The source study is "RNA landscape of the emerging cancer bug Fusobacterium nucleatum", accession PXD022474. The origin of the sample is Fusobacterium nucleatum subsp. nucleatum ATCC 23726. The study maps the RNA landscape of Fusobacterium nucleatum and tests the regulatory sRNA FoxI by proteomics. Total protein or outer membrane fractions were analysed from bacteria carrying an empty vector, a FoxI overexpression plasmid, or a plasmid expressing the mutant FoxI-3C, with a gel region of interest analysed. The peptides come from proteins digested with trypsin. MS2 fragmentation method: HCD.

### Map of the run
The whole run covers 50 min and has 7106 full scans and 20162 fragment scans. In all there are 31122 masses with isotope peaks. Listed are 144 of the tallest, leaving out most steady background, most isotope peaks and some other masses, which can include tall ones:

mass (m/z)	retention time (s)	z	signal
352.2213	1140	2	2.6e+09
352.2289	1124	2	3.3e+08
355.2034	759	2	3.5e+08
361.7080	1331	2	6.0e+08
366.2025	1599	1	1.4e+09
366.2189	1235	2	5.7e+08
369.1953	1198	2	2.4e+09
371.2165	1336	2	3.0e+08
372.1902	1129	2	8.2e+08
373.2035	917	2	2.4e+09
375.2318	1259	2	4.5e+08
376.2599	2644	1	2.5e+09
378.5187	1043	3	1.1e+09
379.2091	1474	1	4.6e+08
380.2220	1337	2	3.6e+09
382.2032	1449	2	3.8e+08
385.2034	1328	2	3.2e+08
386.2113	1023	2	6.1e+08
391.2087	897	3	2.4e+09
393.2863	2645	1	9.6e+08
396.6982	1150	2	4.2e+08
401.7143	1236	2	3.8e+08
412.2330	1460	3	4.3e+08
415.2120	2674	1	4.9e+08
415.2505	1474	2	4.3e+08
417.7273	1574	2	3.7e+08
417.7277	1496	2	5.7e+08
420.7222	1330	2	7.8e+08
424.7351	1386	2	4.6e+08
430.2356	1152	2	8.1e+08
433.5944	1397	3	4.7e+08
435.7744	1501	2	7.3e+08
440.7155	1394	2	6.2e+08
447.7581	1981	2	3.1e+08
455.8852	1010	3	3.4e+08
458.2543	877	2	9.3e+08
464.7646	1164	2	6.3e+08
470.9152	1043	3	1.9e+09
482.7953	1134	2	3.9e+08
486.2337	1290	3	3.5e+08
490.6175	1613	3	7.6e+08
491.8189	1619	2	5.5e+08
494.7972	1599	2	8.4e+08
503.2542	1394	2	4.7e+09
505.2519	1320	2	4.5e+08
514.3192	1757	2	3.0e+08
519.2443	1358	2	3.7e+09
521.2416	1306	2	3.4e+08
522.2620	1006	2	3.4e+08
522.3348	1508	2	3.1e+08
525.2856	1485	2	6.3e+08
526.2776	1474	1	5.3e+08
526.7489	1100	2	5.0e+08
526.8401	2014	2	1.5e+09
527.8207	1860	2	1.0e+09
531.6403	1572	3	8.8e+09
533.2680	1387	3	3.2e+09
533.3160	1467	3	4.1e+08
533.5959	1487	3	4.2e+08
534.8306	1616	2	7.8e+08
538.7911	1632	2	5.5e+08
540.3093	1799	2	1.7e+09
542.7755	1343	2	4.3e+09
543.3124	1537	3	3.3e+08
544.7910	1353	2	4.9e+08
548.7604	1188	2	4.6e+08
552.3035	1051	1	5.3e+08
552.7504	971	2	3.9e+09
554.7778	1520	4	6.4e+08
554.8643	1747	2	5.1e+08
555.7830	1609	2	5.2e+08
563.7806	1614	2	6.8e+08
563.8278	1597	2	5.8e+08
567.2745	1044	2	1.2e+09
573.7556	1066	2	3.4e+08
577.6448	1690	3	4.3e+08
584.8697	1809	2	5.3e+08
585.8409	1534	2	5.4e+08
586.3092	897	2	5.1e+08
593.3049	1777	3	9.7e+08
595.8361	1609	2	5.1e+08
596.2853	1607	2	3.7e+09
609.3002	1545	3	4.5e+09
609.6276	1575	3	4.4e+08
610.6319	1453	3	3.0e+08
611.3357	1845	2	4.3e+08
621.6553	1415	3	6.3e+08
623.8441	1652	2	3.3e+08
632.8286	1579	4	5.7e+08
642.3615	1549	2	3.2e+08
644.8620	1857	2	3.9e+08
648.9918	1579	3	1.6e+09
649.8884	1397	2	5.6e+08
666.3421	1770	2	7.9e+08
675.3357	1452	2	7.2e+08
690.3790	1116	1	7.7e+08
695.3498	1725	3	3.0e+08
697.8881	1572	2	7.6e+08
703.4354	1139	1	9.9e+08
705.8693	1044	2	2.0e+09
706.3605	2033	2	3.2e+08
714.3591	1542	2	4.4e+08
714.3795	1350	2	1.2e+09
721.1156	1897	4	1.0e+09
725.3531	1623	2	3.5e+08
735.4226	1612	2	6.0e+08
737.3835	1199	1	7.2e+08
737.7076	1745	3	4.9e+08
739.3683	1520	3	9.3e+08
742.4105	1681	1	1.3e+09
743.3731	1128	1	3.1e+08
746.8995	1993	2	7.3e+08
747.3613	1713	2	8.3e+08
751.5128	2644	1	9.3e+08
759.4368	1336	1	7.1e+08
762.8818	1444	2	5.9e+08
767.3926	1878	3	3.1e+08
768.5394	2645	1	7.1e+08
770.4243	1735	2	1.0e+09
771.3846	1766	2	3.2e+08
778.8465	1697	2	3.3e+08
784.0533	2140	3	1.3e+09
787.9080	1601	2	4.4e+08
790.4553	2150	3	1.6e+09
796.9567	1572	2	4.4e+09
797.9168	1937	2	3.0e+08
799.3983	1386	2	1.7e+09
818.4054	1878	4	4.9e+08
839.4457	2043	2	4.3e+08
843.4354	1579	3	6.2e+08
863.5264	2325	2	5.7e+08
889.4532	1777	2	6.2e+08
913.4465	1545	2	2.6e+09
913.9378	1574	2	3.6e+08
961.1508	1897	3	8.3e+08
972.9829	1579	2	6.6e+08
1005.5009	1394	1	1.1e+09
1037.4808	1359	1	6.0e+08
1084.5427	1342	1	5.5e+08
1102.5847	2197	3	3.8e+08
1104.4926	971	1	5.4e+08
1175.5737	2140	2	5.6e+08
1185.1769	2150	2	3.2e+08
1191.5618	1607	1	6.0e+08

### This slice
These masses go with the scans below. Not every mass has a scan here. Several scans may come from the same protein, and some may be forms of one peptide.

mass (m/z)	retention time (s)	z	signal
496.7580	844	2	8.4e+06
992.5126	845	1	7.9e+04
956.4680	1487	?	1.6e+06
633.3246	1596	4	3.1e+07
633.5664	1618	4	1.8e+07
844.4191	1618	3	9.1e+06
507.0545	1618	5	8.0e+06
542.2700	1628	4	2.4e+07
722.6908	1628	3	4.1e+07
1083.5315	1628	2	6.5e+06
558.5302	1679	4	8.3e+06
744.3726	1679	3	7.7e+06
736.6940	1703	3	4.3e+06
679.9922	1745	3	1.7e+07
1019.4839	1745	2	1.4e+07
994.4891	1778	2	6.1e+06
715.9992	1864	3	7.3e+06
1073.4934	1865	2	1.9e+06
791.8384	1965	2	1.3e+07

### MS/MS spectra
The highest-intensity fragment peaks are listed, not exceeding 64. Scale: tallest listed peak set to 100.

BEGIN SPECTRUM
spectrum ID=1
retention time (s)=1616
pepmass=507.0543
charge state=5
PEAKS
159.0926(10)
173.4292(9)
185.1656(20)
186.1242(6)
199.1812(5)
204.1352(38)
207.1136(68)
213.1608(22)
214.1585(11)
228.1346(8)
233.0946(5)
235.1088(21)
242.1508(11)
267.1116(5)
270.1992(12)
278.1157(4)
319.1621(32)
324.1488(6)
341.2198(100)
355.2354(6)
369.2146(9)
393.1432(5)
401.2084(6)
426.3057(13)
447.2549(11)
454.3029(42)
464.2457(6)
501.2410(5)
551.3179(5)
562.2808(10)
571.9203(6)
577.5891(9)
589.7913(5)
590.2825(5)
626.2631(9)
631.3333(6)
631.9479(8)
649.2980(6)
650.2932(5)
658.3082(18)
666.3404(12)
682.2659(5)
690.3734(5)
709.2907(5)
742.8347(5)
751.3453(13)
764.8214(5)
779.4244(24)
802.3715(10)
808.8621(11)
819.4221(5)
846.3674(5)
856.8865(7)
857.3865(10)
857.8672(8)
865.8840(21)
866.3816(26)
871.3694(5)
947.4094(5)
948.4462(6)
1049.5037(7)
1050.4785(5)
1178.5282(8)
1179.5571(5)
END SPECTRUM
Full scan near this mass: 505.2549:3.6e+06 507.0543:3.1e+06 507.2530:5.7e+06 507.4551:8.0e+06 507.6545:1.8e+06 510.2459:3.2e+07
What each peak is: W immonium (159.0926); a2 (185.1656); y2-18 (186.1242); y2 (204.1352); int(AY-28) (207.1136); b2 (213.1608); int(VQ) (228.1346); int(AY) (235.1088); int(QL) (242.1508); int(YN) (278.1157); y3 (319.1621); b3 (341.2198); int(QLI) (355.2354); int(YND) (393.1432); y7-18^2 (401.2084); a4 (426.3057); y4 (447.2549); b4 (454.3029); y12^3 (501.2410); y5 (562.2808); y14^3 (577.5891); y10^2 (589.7913); y15^3 (631.9479); y11-18^2 (649.2980); y11^2 (658.3082); y6 (690.3734); y12-17^2 (742.8347); y12^2 (751.3453); y13^2 (808.8621); y7 (819.4221); y14-18^2 (856.8865); y14-17^2 (857.3865); y14^2 (865.8840); y14^2 M+1 (866.3816); y15^2 (947.4094); y8 (948.4462); y9 (1049.5037)
Sequence: LVQLIAYNDWHETEEKDKN[Deamidated]GK, firm, 99%
Protein: glycerophosphodiester phosphodiesterase (glpQ, D5REY0)

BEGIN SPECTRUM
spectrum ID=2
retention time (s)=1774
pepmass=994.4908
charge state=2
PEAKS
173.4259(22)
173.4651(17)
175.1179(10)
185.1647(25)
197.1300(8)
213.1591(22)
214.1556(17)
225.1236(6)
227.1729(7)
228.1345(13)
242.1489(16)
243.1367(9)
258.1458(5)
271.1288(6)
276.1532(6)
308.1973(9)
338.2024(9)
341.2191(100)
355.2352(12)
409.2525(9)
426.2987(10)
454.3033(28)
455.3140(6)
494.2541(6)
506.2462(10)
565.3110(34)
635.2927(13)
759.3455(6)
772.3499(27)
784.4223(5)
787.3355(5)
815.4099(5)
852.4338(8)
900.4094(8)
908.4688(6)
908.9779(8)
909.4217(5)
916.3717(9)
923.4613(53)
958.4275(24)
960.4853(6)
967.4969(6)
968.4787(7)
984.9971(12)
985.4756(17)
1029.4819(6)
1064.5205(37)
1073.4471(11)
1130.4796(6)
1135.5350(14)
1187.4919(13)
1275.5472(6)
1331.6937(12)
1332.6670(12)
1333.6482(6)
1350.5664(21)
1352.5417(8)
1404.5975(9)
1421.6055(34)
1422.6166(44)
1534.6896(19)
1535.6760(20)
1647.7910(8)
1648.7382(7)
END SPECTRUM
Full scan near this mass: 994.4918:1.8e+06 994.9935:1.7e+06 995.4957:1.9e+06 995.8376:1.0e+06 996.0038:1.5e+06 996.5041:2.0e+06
Against scan 1, this peptide measures about 543.27 Da lighter. Recurring here: scan 1's b2, b3 and b4. Moved by the same mass: that scan's y7 to 276.1532 (y2 here), y9 to 506.2462 (y4 here).
What each peak is: a2 (185.1647); b2 (213.1591); int(QL-28) (214.1556); int(VQ) (228.1345); int(QL) (242.1489); y2-18 (258.1458); y2 (276.1532); b3 (341.2191); int(QLI) (355.2352); b4 (454.3033); y4 (506.2462); y5 (635.2927); y12-17^2 (759.3455); y6 (772.3499); y7 (958.4275); precursor-18^2 (985.4756); y8 (1073.4471); y9 (1187.4919); y10 (1350.5664); y11-17 (1404.5975); y11 (1421.6055); y11 M+1 (1422.6166); y12 (1534.6896); y13 (1647.7910)
Sequence: LVQLIAYNDWHETEEK, firm, 99%
Protein: glycerophosphodiester phosphodiesterase (glpQ, D5REY0)

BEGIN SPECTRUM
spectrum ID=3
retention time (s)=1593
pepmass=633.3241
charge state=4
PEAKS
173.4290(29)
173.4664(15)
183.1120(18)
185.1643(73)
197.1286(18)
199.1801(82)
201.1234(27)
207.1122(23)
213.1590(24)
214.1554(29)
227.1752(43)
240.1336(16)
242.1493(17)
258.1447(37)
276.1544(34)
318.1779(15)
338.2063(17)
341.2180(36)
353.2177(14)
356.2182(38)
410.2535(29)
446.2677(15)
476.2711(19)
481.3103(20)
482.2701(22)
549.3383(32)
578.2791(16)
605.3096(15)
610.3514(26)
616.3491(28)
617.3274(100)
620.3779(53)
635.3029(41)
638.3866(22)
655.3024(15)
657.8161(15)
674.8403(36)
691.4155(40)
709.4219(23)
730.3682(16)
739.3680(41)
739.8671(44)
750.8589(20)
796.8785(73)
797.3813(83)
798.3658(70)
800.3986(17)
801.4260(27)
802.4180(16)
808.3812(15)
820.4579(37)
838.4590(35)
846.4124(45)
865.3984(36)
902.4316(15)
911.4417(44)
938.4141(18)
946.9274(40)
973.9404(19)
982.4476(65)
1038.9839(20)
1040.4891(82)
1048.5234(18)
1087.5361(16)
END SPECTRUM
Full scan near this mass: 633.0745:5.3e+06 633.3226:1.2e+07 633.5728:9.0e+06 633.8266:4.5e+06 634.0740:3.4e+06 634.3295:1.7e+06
Against scan 1, this peptide measures about 0.97 Da lighter. The peaks in common include scan 1's b2 and b3. Moved by the same mass, divided by the ion's charge: scan 1's y9 to 1048.5234, y11^2 to 657.8161, y12^2 to 750.8589, y13^2 to 808.3812, y14^2 to 865.3984.
What each peak is: a2 (185.1643); b2 (213.1590); y3 (318.1779); b3 (341.2180); y4 (446.2677); y16^3 (655.3024); y11^2 (657.8161); y12^2 (750.8589); y7-17 (801.4260); y13^2 (808.3812); y14^2 (865.3984); y15-17^2 (938.4141); y15^2 (946.9274); y16-17^2 (973.9404); y16^2 (982.4476); y17^2 (1038.9839); y9 (1048.5234)
Sequence: LVQLIAYNDWHETEEKDKNGK, good, 90%
Protein: glycerophosphodiester phosphodiesterase (glpQ, D5REY0)

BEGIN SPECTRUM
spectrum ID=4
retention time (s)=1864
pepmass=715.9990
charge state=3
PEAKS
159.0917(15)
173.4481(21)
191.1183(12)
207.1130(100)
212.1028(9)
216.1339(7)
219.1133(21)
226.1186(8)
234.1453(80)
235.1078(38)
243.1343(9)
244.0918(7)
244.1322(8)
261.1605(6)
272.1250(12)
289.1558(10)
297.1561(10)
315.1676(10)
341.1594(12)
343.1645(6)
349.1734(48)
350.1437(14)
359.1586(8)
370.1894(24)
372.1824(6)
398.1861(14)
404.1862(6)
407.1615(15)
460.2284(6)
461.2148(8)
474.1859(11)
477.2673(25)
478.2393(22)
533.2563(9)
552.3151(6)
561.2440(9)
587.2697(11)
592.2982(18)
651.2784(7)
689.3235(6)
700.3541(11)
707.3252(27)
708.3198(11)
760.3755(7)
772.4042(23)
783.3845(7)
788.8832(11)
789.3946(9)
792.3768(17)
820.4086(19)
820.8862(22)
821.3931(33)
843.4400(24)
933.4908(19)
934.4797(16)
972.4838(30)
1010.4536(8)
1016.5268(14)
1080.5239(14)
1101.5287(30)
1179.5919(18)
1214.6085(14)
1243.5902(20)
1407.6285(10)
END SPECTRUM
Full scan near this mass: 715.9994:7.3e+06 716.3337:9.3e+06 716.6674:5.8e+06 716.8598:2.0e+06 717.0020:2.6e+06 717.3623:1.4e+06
What each peak is: W immonium (159.0917); a2 (207.1130); int(GPG) (212.1028); y2-18 (216.1339); y2 (234.1453); b2 (235.1078); int(ADG) (244.0918); int(DK) (244.1322); int(DGV) (272.1250); int(PGW) (341.1594); int(ADGV) (343.1645); y3 (349.1734); int(DDK) (359.1586); int(GPGW) (398.1861); b4 (407.1615); int(DDKN[Deamidated]) (474.1859); y4 (477.2673); y5 (592.2982); y6 (707.3252); y13-64^2 (760.3755); y14-64^2 (788.8832); y13^2 (792.3768); y7 (820.4086); y14^2 (820.8862); y14^2 M+1 (821.3931); y8 (933.4908); y9-64 (1016.5268); y9 (1080.5239); y10-64 (1179.5919); y10 (1243.5902)
Sequence: YADGVGPGWYM[Oxidation]LIDDKN[Deamidated]SK, firm, 99%
Protein: glycerophosphodiester phosphodiesterase (glpQ, D5REY0)

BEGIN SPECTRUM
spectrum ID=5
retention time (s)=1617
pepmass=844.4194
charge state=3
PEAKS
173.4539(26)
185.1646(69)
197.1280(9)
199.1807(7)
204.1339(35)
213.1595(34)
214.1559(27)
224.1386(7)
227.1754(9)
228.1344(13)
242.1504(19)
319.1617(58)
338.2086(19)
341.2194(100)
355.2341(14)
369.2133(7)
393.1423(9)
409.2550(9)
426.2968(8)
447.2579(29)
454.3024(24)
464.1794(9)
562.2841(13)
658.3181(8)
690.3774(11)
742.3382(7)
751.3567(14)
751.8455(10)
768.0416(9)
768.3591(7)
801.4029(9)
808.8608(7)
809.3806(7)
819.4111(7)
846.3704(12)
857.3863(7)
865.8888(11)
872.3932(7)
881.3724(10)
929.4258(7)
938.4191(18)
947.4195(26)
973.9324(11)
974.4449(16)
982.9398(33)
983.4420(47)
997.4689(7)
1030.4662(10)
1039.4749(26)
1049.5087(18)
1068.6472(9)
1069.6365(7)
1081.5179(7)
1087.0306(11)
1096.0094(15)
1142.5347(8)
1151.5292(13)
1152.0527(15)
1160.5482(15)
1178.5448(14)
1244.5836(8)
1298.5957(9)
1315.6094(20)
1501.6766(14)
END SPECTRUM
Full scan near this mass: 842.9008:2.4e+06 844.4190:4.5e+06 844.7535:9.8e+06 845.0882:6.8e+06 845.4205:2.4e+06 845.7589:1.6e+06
The same neutral mass as scan 1, in a different charge state and at about the same time. Shared peaks include scan 1's y6, y7, y9, y11^2, y12^2, y13^2, y14^2 and y15^2.
What each peak is: a2 (185.1646); int(LI-28) (199.1807); y2 (204.1339); b2 (213.1595); int(QL-28) (214.1559); int(LI) (227.1754); int(VQ) (228.1344); int(QL) (242.1504); y3 (319.1617); b3 (341.2194); int(QLI) (355.2341); int(YND) (393.1423); y4 (447.2579); b4 (454.3024); int(AYND) (464.1794); y5 (562.2841); y11^2 (658.3181); y6 (690.3774); y12-18^2 (742.3382); y12^2 (751.3567); y7-18 (801.4029); y13^2 (808.8608); y7 (819.4111); y14-17^2 (857.3863); y14^2 (865.8888); y15-18^2 (938.4191); y15^2 (947.4195); y16-18^2 (973.9324); y16^2 (982.9398); y16^2 M+1 (983.4420); y17-18^2 (1030.4662); y17^2 (1039.4749); y9 (1049.5087); y18-18^2 (1087.0306); y18^2 (1096.0094); y19-17^2 (1151.5292); y10-18 (1160.5482); y10 (1178.5448); y11-17 (1298.5957); y11 (1315.6094); y12 (1501.6766)
Sequence: LVQLIAYNDWHETEEKDKN[Deamidated]GK, firm, 99%
Protein: glycerophosphodiester phosphodiesterase (glpQ, D5REY0)

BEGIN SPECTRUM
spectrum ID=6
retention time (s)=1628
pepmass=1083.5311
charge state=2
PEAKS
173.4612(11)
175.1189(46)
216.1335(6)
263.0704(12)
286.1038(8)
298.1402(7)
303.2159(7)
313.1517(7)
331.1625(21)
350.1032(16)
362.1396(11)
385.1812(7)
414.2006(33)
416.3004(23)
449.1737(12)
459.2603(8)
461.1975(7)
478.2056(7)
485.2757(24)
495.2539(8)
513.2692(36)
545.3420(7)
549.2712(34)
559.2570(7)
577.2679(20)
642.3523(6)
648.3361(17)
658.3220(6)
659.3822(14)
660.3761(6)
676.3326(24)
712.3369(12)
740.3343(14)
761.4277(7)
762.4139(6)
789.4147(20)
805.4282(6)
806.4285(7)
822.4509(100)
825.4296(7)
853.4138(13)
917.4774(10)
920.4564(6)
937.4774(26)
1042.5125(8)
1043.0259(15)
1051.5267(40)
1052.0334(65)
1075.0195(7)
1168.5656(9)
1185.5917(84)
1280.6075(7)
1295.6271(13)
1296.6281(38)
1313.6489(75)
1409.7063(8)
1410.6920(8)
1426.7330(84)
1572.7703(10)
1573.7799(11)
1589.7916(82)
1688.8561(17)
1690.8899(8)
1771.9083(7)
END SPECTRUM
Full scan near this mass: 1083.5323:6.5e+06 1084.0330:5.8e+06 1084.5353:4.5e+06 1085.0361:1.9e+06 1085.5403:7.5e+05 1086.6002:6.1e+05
What each peak is: y1 (175.1189); b2 (216.1335); int(DM[Oxidation]) (263.0704); y2 (303.2159); b3-18 (313.1517); b3 (331.1625); int(SDM[Oxidation]) (350.1032); int(DM[Oxidation]V) (362.1396); b4-64 (414.2006); y3 (416.3004); int(SDM[Oxidation]V) (449.1737); b4 (478.2056); int(NELK) (485.2757); b5-64 (513.2692); y4 (545.3420); a5 (549.2712); b5-18 (559.2570); b5 (577.2679); y5-17 (642.3523); y5 (659.3822); b6-64 (676.3326); a6 (712.3369); b6 (740.3343); b7-64 (789.4147); y6-17 (805.4282); y6 (822.4509); b7 (853.4138); b8-64 (917.4774); y7-17 (920.4564); y7 (937.4774); precursor-64^2 (1051.5267); precursor-64^2 M+1 (1052.0334); precursor-17^2 (1075.0195); y9-17 (1168.5656); y9 (1185.5917); y10-18 (1295.6271); y10-17 (1296.6281); y10 (1313.6489); y11-17 (1409.7063); y11 (1426.7330); y12-17 (1572.7703); y12-17 M+1 (1573.7799); y12 (1589.7916); y13 (1688.8561); y14-64 (1771.9083)
Sequence: KSDM[Oxidation]VYLQTFDYNELKR, firm, 99%
Protein: glycerophosphodiester phosphodiesterase (glpQ, D5REY0)

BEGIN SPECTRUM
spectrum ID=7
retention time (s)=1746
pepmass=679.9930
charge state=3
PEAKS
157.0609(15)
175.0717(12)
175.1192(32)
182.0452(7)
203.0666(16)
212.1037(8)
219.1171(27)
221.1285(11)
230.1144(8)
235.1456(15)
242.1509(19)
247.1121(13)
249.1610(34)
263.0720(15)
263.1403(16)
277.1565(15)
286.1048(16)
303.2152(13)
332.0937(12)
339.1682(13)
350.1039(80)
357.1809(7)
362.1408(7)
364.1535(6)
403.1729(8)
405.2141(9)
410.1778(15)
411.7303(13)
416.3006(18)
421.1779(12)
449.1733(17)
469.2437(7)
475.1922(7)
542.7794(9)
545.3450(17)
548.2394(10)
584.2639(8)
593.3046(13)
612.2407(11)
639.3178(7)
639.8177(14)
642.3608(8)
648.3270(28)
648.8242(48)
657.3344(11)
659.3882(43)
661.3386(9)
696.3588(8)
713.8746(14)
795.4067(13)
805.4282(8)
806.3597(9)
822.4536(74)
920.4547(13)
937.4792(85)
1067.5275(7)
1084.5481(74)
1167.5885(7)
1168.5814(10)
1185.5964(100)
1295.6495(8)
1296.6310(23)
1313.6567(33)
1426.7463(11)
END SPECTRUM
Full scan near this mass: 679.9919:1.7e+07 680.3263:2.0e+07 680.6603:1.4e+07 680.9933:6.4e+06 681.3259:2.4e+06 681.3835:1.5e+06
Relative to scan 6, the neutral mass is about 128.09 Da lighter. Shared peaks include scan 6's y3, y4, y5, y6, y7, y9, y10 and y11. Moved by the same mass: scan 6's b3 to 203.0666 (b2 here), b5 to 449.1733 (b4 here), b6 to 612.2407 (b5 here).
What each peak is: a2 (175.0717); y1 (175.1192); b2 (203.0666); int(QT-18) (212.1037); int(M[Oxidation]V-28) (219.1171); int(QT) (230.1144); int(VY-28) (235.1456); int(LQ) (242.1509); int(M[Oxidation]V) (247.1121); int(YL-28) (249.1610); int(DM[Oxidation]) (263.0720); int(VY) (263.1403); int(YL) (277.1565); b3-64 (286.1048); y2 (303.2152); b3-18 (332.0937); int(NEL-18) (339.1682); b3 (350.1039); int(NEL) (357.1809); int(DM[Oxidation]V) (362.1408); int(TFD) (364.1535); int(YLQ) (405.2141); int(M[Oxidation]VY) (410.1778); y6^2 (411.7303); y3 (416.3006); a4 (421.1779); b4 (449.1733); y7^2 (469.2437); y8^2 (542.7794); y4 (545.3450); b5-64 (548.2394); y9^2 (593.3046); b5 (612.2407); y5-17 (642.3608); y10-18^2 (648.3270); y10-17^2 (648.8242); y10^2 (657.3344); y5 (659.3882); y11^2 (713.8746); y12^2 (795.4067); y6-17 (805.4282); y6 (822.4536); y7-17 (920.4547); y7 (937.4792); y8-17 (1067.5275); y8 (1084.5481); y9-18 (1167.5885); y9-17 (1168.5814); y9 (1185.5964); y10-18 (1295.6495); y10-17 (1296.6310); y10 (1313.6567); y11 (1426.7463)
Sequence: SDM[Oxidation]VYLQTFDYNELKR, firm, 99%
Protein: glycerophosphodiester phosphodiesterase (glpQ, D5REY0)

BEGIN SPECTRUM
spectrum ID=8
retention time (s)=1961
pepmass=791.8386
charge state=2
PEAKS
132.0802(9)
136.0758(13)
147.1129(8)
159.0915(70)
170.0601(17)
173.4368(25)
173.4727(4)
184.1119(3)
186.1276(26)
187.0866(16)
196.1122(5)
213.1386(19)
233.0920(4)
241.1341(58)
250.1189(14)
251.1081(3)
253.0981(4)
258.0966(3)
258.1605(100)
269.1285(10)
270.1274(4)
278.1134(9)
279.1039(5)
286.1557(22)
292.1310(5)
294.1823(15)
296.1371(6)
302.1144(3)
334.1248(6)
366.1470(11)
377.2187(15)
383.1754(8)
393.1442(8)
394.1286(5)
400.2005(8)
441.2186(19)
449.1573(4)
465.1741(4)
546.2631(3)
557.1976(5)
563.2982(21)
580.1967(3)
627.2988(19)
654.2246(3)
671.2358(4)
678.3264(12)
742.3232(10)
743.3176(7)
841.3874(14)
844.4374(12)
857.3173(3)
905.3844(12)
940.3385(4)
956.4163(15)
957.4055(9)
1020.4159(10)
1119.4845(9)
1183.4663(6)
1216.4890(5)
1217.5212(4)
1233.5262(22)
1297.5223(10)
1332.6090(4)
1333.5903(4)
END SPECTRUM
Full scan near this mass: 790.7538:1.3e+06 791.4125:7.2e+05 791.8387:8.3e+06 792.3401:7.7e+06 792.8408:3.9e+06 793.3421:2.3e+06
What each peak is: Y immonium (136.0758); y1 (147.1129); W immonium (159.0915); int(NY-28) (250.1189); a2 (258.1605); int(NY) (278.1134); b2 (286.1557); y2 (294.1823); int(DW) (302.1144); int(WM[Oxidation]) (334.1248); y3-64 (377.2187); b3-17 (383.1754); int(NYD) (393.1442); int(DYD) (394.1286); b3 (400.2005); y3 (441.2186); y4-64 (563.2982); y4 (627.2988); y5-64 (678.3264); y5 (742.3232); y6-64 (841.3874); y6 (905.3844); y7-64 (956.4163); y7 (1020.4159); y8-64 (1119.4845); y8 (1183.4663); y9-64 (1233.5262); y9 (1297.5223)
Sequence: WVNYDYDWM[Oxidation]FK, firm, 99%
Protein: glycerophosphodiester phosphodiesterase (glpQ, D5REY0)

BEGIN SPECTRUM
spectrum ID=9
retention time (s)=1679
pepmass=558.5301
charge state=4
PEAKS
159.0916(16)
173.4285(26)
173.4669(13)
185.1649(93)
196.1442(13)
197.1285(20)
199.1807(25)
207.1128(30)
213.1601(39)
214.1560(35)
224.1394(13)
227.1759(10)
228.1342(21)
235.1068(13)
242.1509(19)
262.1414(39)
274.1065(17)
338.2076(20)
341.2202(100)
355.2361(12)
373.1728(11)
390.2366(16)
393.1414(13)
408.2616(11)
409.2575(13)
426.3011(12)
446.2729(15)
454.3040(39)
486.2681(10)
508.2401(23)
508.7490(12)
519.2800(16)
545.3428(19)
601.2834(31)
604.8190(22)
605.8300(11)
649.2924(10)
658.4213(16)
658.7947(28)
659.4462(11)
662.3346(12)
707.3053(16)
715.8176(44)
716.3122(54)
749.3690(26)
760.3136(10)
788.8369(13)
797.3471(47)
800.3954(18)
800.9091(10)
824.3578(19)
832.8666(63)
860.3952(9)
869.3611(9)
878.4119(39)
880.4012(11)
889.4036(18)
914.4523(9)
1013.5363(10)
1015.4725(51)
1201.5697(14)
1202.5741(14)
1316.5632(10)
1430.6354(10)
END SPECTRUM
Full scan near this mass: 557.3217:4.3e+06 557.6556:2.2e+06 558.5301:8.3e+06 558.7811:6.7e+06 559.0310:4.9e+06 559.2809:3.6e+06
Against scan 2, the neutral mass is about 243.12 Da heavier. Recurring here: that scan's b2, b3 and b4. Moved by the same mass: that scan's y2 to 519.2800 (y4 here), y4 to 749.3690 (y6 here), y5 to 878.4119 (y7 here), y6 to 1015.4725 (y8 here), y9 to 1430.6354 (y11 here).
What each peak is: W immonium (159.0916); a2 (185.1649); int(LI-28) (199.1807); int(AY-28) (207.1128); b2 (213.1601); int(QL-28) (214.1560); int(LI) (227.1759); int(VQ) (228.1342); int(AY) (235.1068); int(QL) (242.1509); y2 (262.1414); b3 (341.2202); int(QLI) (355.2361); int(EKD) (373.1728); y3 (390.2366); int(YND) (393.1414); b4 (454.3040); y8^2 (508.2401); y4 (519.2800); y9^2 (601.2834); y10^2 (658.7947); y11-17^2 (707.3053); y11^2 (715.8176); y6 (749.3690); y12-17^2 (788.8369); y12^2 (797.3471); y13-17^2 (824.3578); y13^2 (832.8666); y7-18 (860.3952); y7 (878.4119); y14-18^2 (880.4012); y14^2 (889.4036); b9-17 (1013.5363); y8 (1015.4725); y11 (1430.6354)
Sequence: LVQLIAYNDWHETEEKDK, firm, 99%
Protein: glycerophosphodiester phosphodiesterase (glpQ, D5REY0)

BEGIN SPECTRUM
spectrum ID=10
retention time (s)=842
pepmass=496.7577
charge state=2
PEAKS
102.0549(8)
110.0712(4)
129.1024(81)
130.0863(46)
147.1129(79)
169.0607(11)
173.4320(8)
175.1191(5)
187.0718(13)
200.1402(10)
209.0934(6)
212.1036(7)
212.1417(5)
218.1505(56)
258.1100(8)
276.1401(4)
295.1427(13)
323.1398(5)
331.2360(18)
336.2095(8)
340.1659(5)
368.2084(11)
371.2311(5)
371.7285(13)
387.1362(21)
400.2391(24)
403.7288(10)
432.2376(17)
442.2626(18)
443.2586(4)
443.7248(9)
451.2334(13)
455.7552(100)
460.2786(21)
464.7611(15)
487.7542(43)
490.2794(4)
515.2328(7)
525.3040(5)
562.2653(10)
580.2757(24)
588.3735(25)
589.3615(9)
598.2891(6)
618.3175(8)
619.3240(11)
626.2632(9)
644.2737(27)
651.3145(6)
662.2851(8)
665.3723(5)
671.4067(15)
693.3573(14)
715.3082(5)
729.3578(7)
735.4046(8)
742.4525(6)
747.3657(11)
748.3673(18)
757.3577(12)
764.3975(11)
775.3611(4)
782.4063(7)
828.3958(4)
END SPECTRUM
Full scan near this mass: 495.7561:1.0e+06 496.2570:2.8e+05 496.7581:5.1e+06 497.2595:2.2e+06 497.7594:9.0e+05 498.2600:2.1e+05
What each peak is: a1 (102.0549); y1-18 (129.1024); y1-17 (130.0863); y1 (147.1129); b2-18 (169.0607); b2 (187.0718); y2-18 (200.1402); y2 (218.1505); b3 (258.1100); int(M[Oxidation]K) (276.1401); y3 (331.2360); y6-64^2 (336.2095); y6^2 (368.2084); int(KEI) (371.2311); y7-64^2 (371.7285); b4-18 (387.1362); y8-64^2 (400.2391); y7^2 (403.7288); y8^2 (432.2376); y4-18 (442.2626); y4-17 (443.2586); y4 (460.2786); precursor-64^2 (464.7611); precursor-18^2 (487.7542); b5-18 (515.2328); y5 (588.3735); b6-64 (598.2891); b6-18 (644.2737); b6 (662.2851); y6-64 (671.4067); y6 (735.4046); y7-64 (742.4525); b7-18 (757.3577); b7 (775.3611); b8-64 (782.4063); b8-18 (828.3958)
Sequence: EGAM[Oxidation]KEIAK, firm, 99%
Protein: glycerophosphodiester phosphodiesterase (glpQ, D5REY0)

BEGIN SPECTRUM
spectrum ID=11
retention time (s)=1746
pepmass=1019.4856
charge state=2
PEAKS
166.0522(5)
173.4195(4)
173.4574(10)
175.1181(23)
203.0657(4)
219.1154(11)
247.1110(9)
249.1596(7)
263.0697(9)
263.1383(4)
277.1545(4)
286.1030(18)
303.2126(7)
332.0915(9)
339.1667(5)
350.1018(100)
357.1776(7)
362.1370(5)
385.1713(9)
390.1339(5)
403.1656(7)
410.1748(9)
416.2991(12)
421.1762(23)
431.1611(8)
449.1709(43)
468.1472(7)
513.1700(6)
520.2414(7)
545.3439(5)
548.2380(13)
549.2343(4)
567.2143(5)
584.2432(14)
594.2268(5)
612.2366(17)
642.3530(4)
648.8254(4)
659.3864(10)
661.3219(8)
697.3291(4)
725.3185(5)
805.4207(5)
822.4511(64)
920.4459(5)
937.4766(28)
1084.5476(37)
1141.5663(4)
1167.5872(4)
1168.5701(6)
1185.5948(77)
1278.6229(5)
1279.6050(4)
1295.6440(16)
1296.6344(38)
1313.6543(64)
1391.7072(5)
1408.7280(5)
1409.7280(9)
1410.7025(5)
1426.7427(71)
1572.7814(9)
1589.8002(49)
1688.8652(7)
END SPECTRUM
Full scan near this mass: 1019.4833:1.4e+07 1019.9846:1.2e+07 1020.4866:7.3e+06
The same neutral mass as scan 7, in a different charge state and at about the same time. The peaks in common include scan 7's y4, y5, y6, y7, y8, y9, y10 and y11.
What each peak is: y1 (175.1181); b2 (203.0657); int(M[Oxidation]V-28) (219.1154); int(M[Oxidation]V) (247.1110); int(YL-28) (249.1596); int(DM[Oxidation]) (263.0697); int(VY) (263.1383); int(YL) (277.1545); b3-64 (286.1030); y2 (303.2126); b3-18 (332.0915); int(NEL-18) (339.1667); b3 (350.1018); int(NEL) (357.1776); int(DM[Oxidation]V) (362.1370); b4-64 (385.1713); int(M[Oxidation]VY) (410.1748); y3 (416.2991); a4 (421.1762); b4-18 (431.1611); b4 (449.1709); int(YNEL) (520.2414); y4 (545.3439); b5-64 (548.2380); a5 (584.2432); b5-18 (594.2268); b5 (612.2366); y5-17 (642.3530); y10-17^2 (648.8254); y5 (659.3864); b6-64 (661.3219); a6 (697.3291); b6 (725.3185); y6-17 (805.4207); y6 (822.4511); y7-17 (920.4459); y7 (937.4766); y8 (1084.5476); y9-18 (1167.5872); y9-17 (1168.5701); y9 (1185.5948); y10-18 (1295.6440); y10-17 (1296.6344); y10 (1313.6543); y11-18 (1408.7280); y11-17 (1409.7280); y11 (1426.7427); y12-17 (1572.7814); y12 (1589.8002); y13 (1688.8652)
Sequence: SDM[Oxidation]VYLQTFDYNELKR, firm, 99%
Protein: glycerophosphodiester phosphodiesterase (glpQ, D5REY0)

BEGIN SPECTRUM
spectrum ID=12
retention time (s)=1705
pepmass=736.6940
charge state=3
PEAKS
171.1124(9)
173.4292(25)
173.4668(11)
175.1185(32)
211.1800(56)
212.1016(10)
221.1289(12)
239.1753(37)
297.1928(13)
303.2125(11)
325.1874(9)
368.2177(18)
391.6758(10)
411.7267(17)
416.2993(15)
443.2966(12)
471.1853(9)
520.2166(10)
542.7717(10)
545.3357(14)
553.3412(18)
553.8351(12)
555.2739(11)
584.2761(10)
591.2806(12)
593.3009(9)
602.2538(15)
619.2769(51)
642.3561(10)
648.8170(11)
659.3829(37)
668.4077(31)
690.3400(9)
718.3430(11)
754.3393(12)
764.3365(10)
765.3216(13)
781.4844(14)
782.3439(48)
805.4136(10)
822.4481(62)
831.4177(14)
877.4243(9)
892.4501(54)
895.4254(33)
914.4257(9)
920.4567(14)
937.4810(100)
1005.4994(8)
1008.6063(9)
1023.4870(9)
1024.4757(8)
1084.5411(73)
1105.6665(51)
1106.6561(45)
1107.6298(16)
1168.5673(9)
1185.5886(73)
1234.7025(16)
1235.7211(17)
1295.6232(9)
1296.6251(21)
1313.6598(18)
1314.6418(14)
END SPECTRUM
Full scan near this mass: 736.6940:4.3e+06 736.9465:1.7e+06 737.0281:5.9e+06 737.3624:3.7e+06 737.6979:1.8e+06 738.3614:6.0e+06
Against scan 6, this peptide measures about 42.01 Da heavier. The peaks in common include that scan's y2, y3, y4, y5, y6, y7, y9 and y10. Shifted by that mass: that scan's b4 to 520.2166, b5 to 619.2769, b6 to 782.3439, b7 to 895.4254.
What each peak is: b1 (171.1124); y1 (175.1185); y2 (303.2125); b6^2 (391.6758); y6^2 (411.7267); y3 (416.2993); b4 (520.2166); y8^2 (542.7717); y4 (545.3357); a5 (591.2806); y9^2 (593.3009); b5-17 (602.2538); b5 (619.2769); y5-17 (642.3561); y10-17^2 (648.8170); y5 (659.3829); b6-64 (718.3430); b6-18 (764.3365); b6-17 (765.3216); b6 (782.3439); y6-17 (805.4136); y6 (822.4481); b7-18 (877.4243); b7 (895.4254); y7-17 (920.4567); y7 (937.4810); b8 (1023.4870); y8 (1084.5411); y9-17 (1168.5673); y9 (1185.5886); y10-18 (1295.6232); y10-17 (1296.6251); y10 (1313.6598)
Sequence: [Acetyl]-KSDM[Oxidation]VYLQTFDYNELKR, good, 90%
Protein: glycerophosphodiester phosphodiesterase (glpQ, D5REY0)

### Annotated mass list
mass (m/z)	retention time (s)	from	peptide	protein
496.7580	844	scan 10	EGAM[Oxidation]KEIAK	glpQ
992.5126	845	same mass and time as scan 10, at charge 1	EGAM[Oxidation]KEIAK	glpQ
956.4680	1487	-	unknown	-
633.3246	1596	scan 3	LVQLIAYNDWHETEEKDKNGK	glpQ
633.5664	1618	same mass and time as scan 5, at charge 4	LVQLIAYNDWHETEEKDKN[Deamidated]GK	glpQ
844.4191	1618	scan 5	LVQLIAYNDWHETEEKDKN[Deamidated]GK	glpQ
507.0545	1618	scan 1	LVQLIAYNDWHETEEKDKN[Deamidated]GK	glpQ
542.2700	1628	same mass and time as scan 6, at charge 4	KSDM[Oxidation]VYLQTFDYNELKR	glpQ
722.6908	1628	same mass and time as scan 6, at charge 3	KSDM[Oxidation]VYLQTFDYNELKR	glpQ
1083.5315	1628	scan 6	KSDM[Oxidation]VYLQTFDYNELKR	glpQ
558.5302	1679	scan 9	LVQLIAYNDWHETEEKDK	glpQ
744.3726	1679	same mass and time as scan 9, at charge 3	LVQLIAYNDWHETEEKDK	glpQ
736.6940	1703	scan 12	[Acetyl]-KSDM[Oxidation]VYLQTFDYNELKR	glpQ
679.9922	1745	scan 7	SDM[Oxidation]VYLQTFDYNELKR	glpQ
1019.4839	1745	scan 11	SDM[Oxidation]VYLQTFDYNELKR	glpQ
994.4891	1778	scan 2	LVQLIAYNDWHETEEK	glpQ
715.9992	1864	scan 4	YADGVGPGWYM[Oxidation]LIDDKN[Deamidated]SK	glpQ
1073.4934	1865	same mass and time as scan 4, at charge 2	YADGVGPGWYM[Oxidation]LIDDKN[Deamidated]SK	glpQ
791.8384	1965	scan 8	WVNYDYDWM[Oxidation]FK	glpQ

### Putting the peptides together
- Scans 1, 2, 3, 4, 5, 6, 7, 8, 9, 10, 11 and 12: 8 peptides of glycerophosphodiester phosphodiesterase (glpQ, D5REY0). These scans cover residues 195-211 and 226-285 of its 357 residues.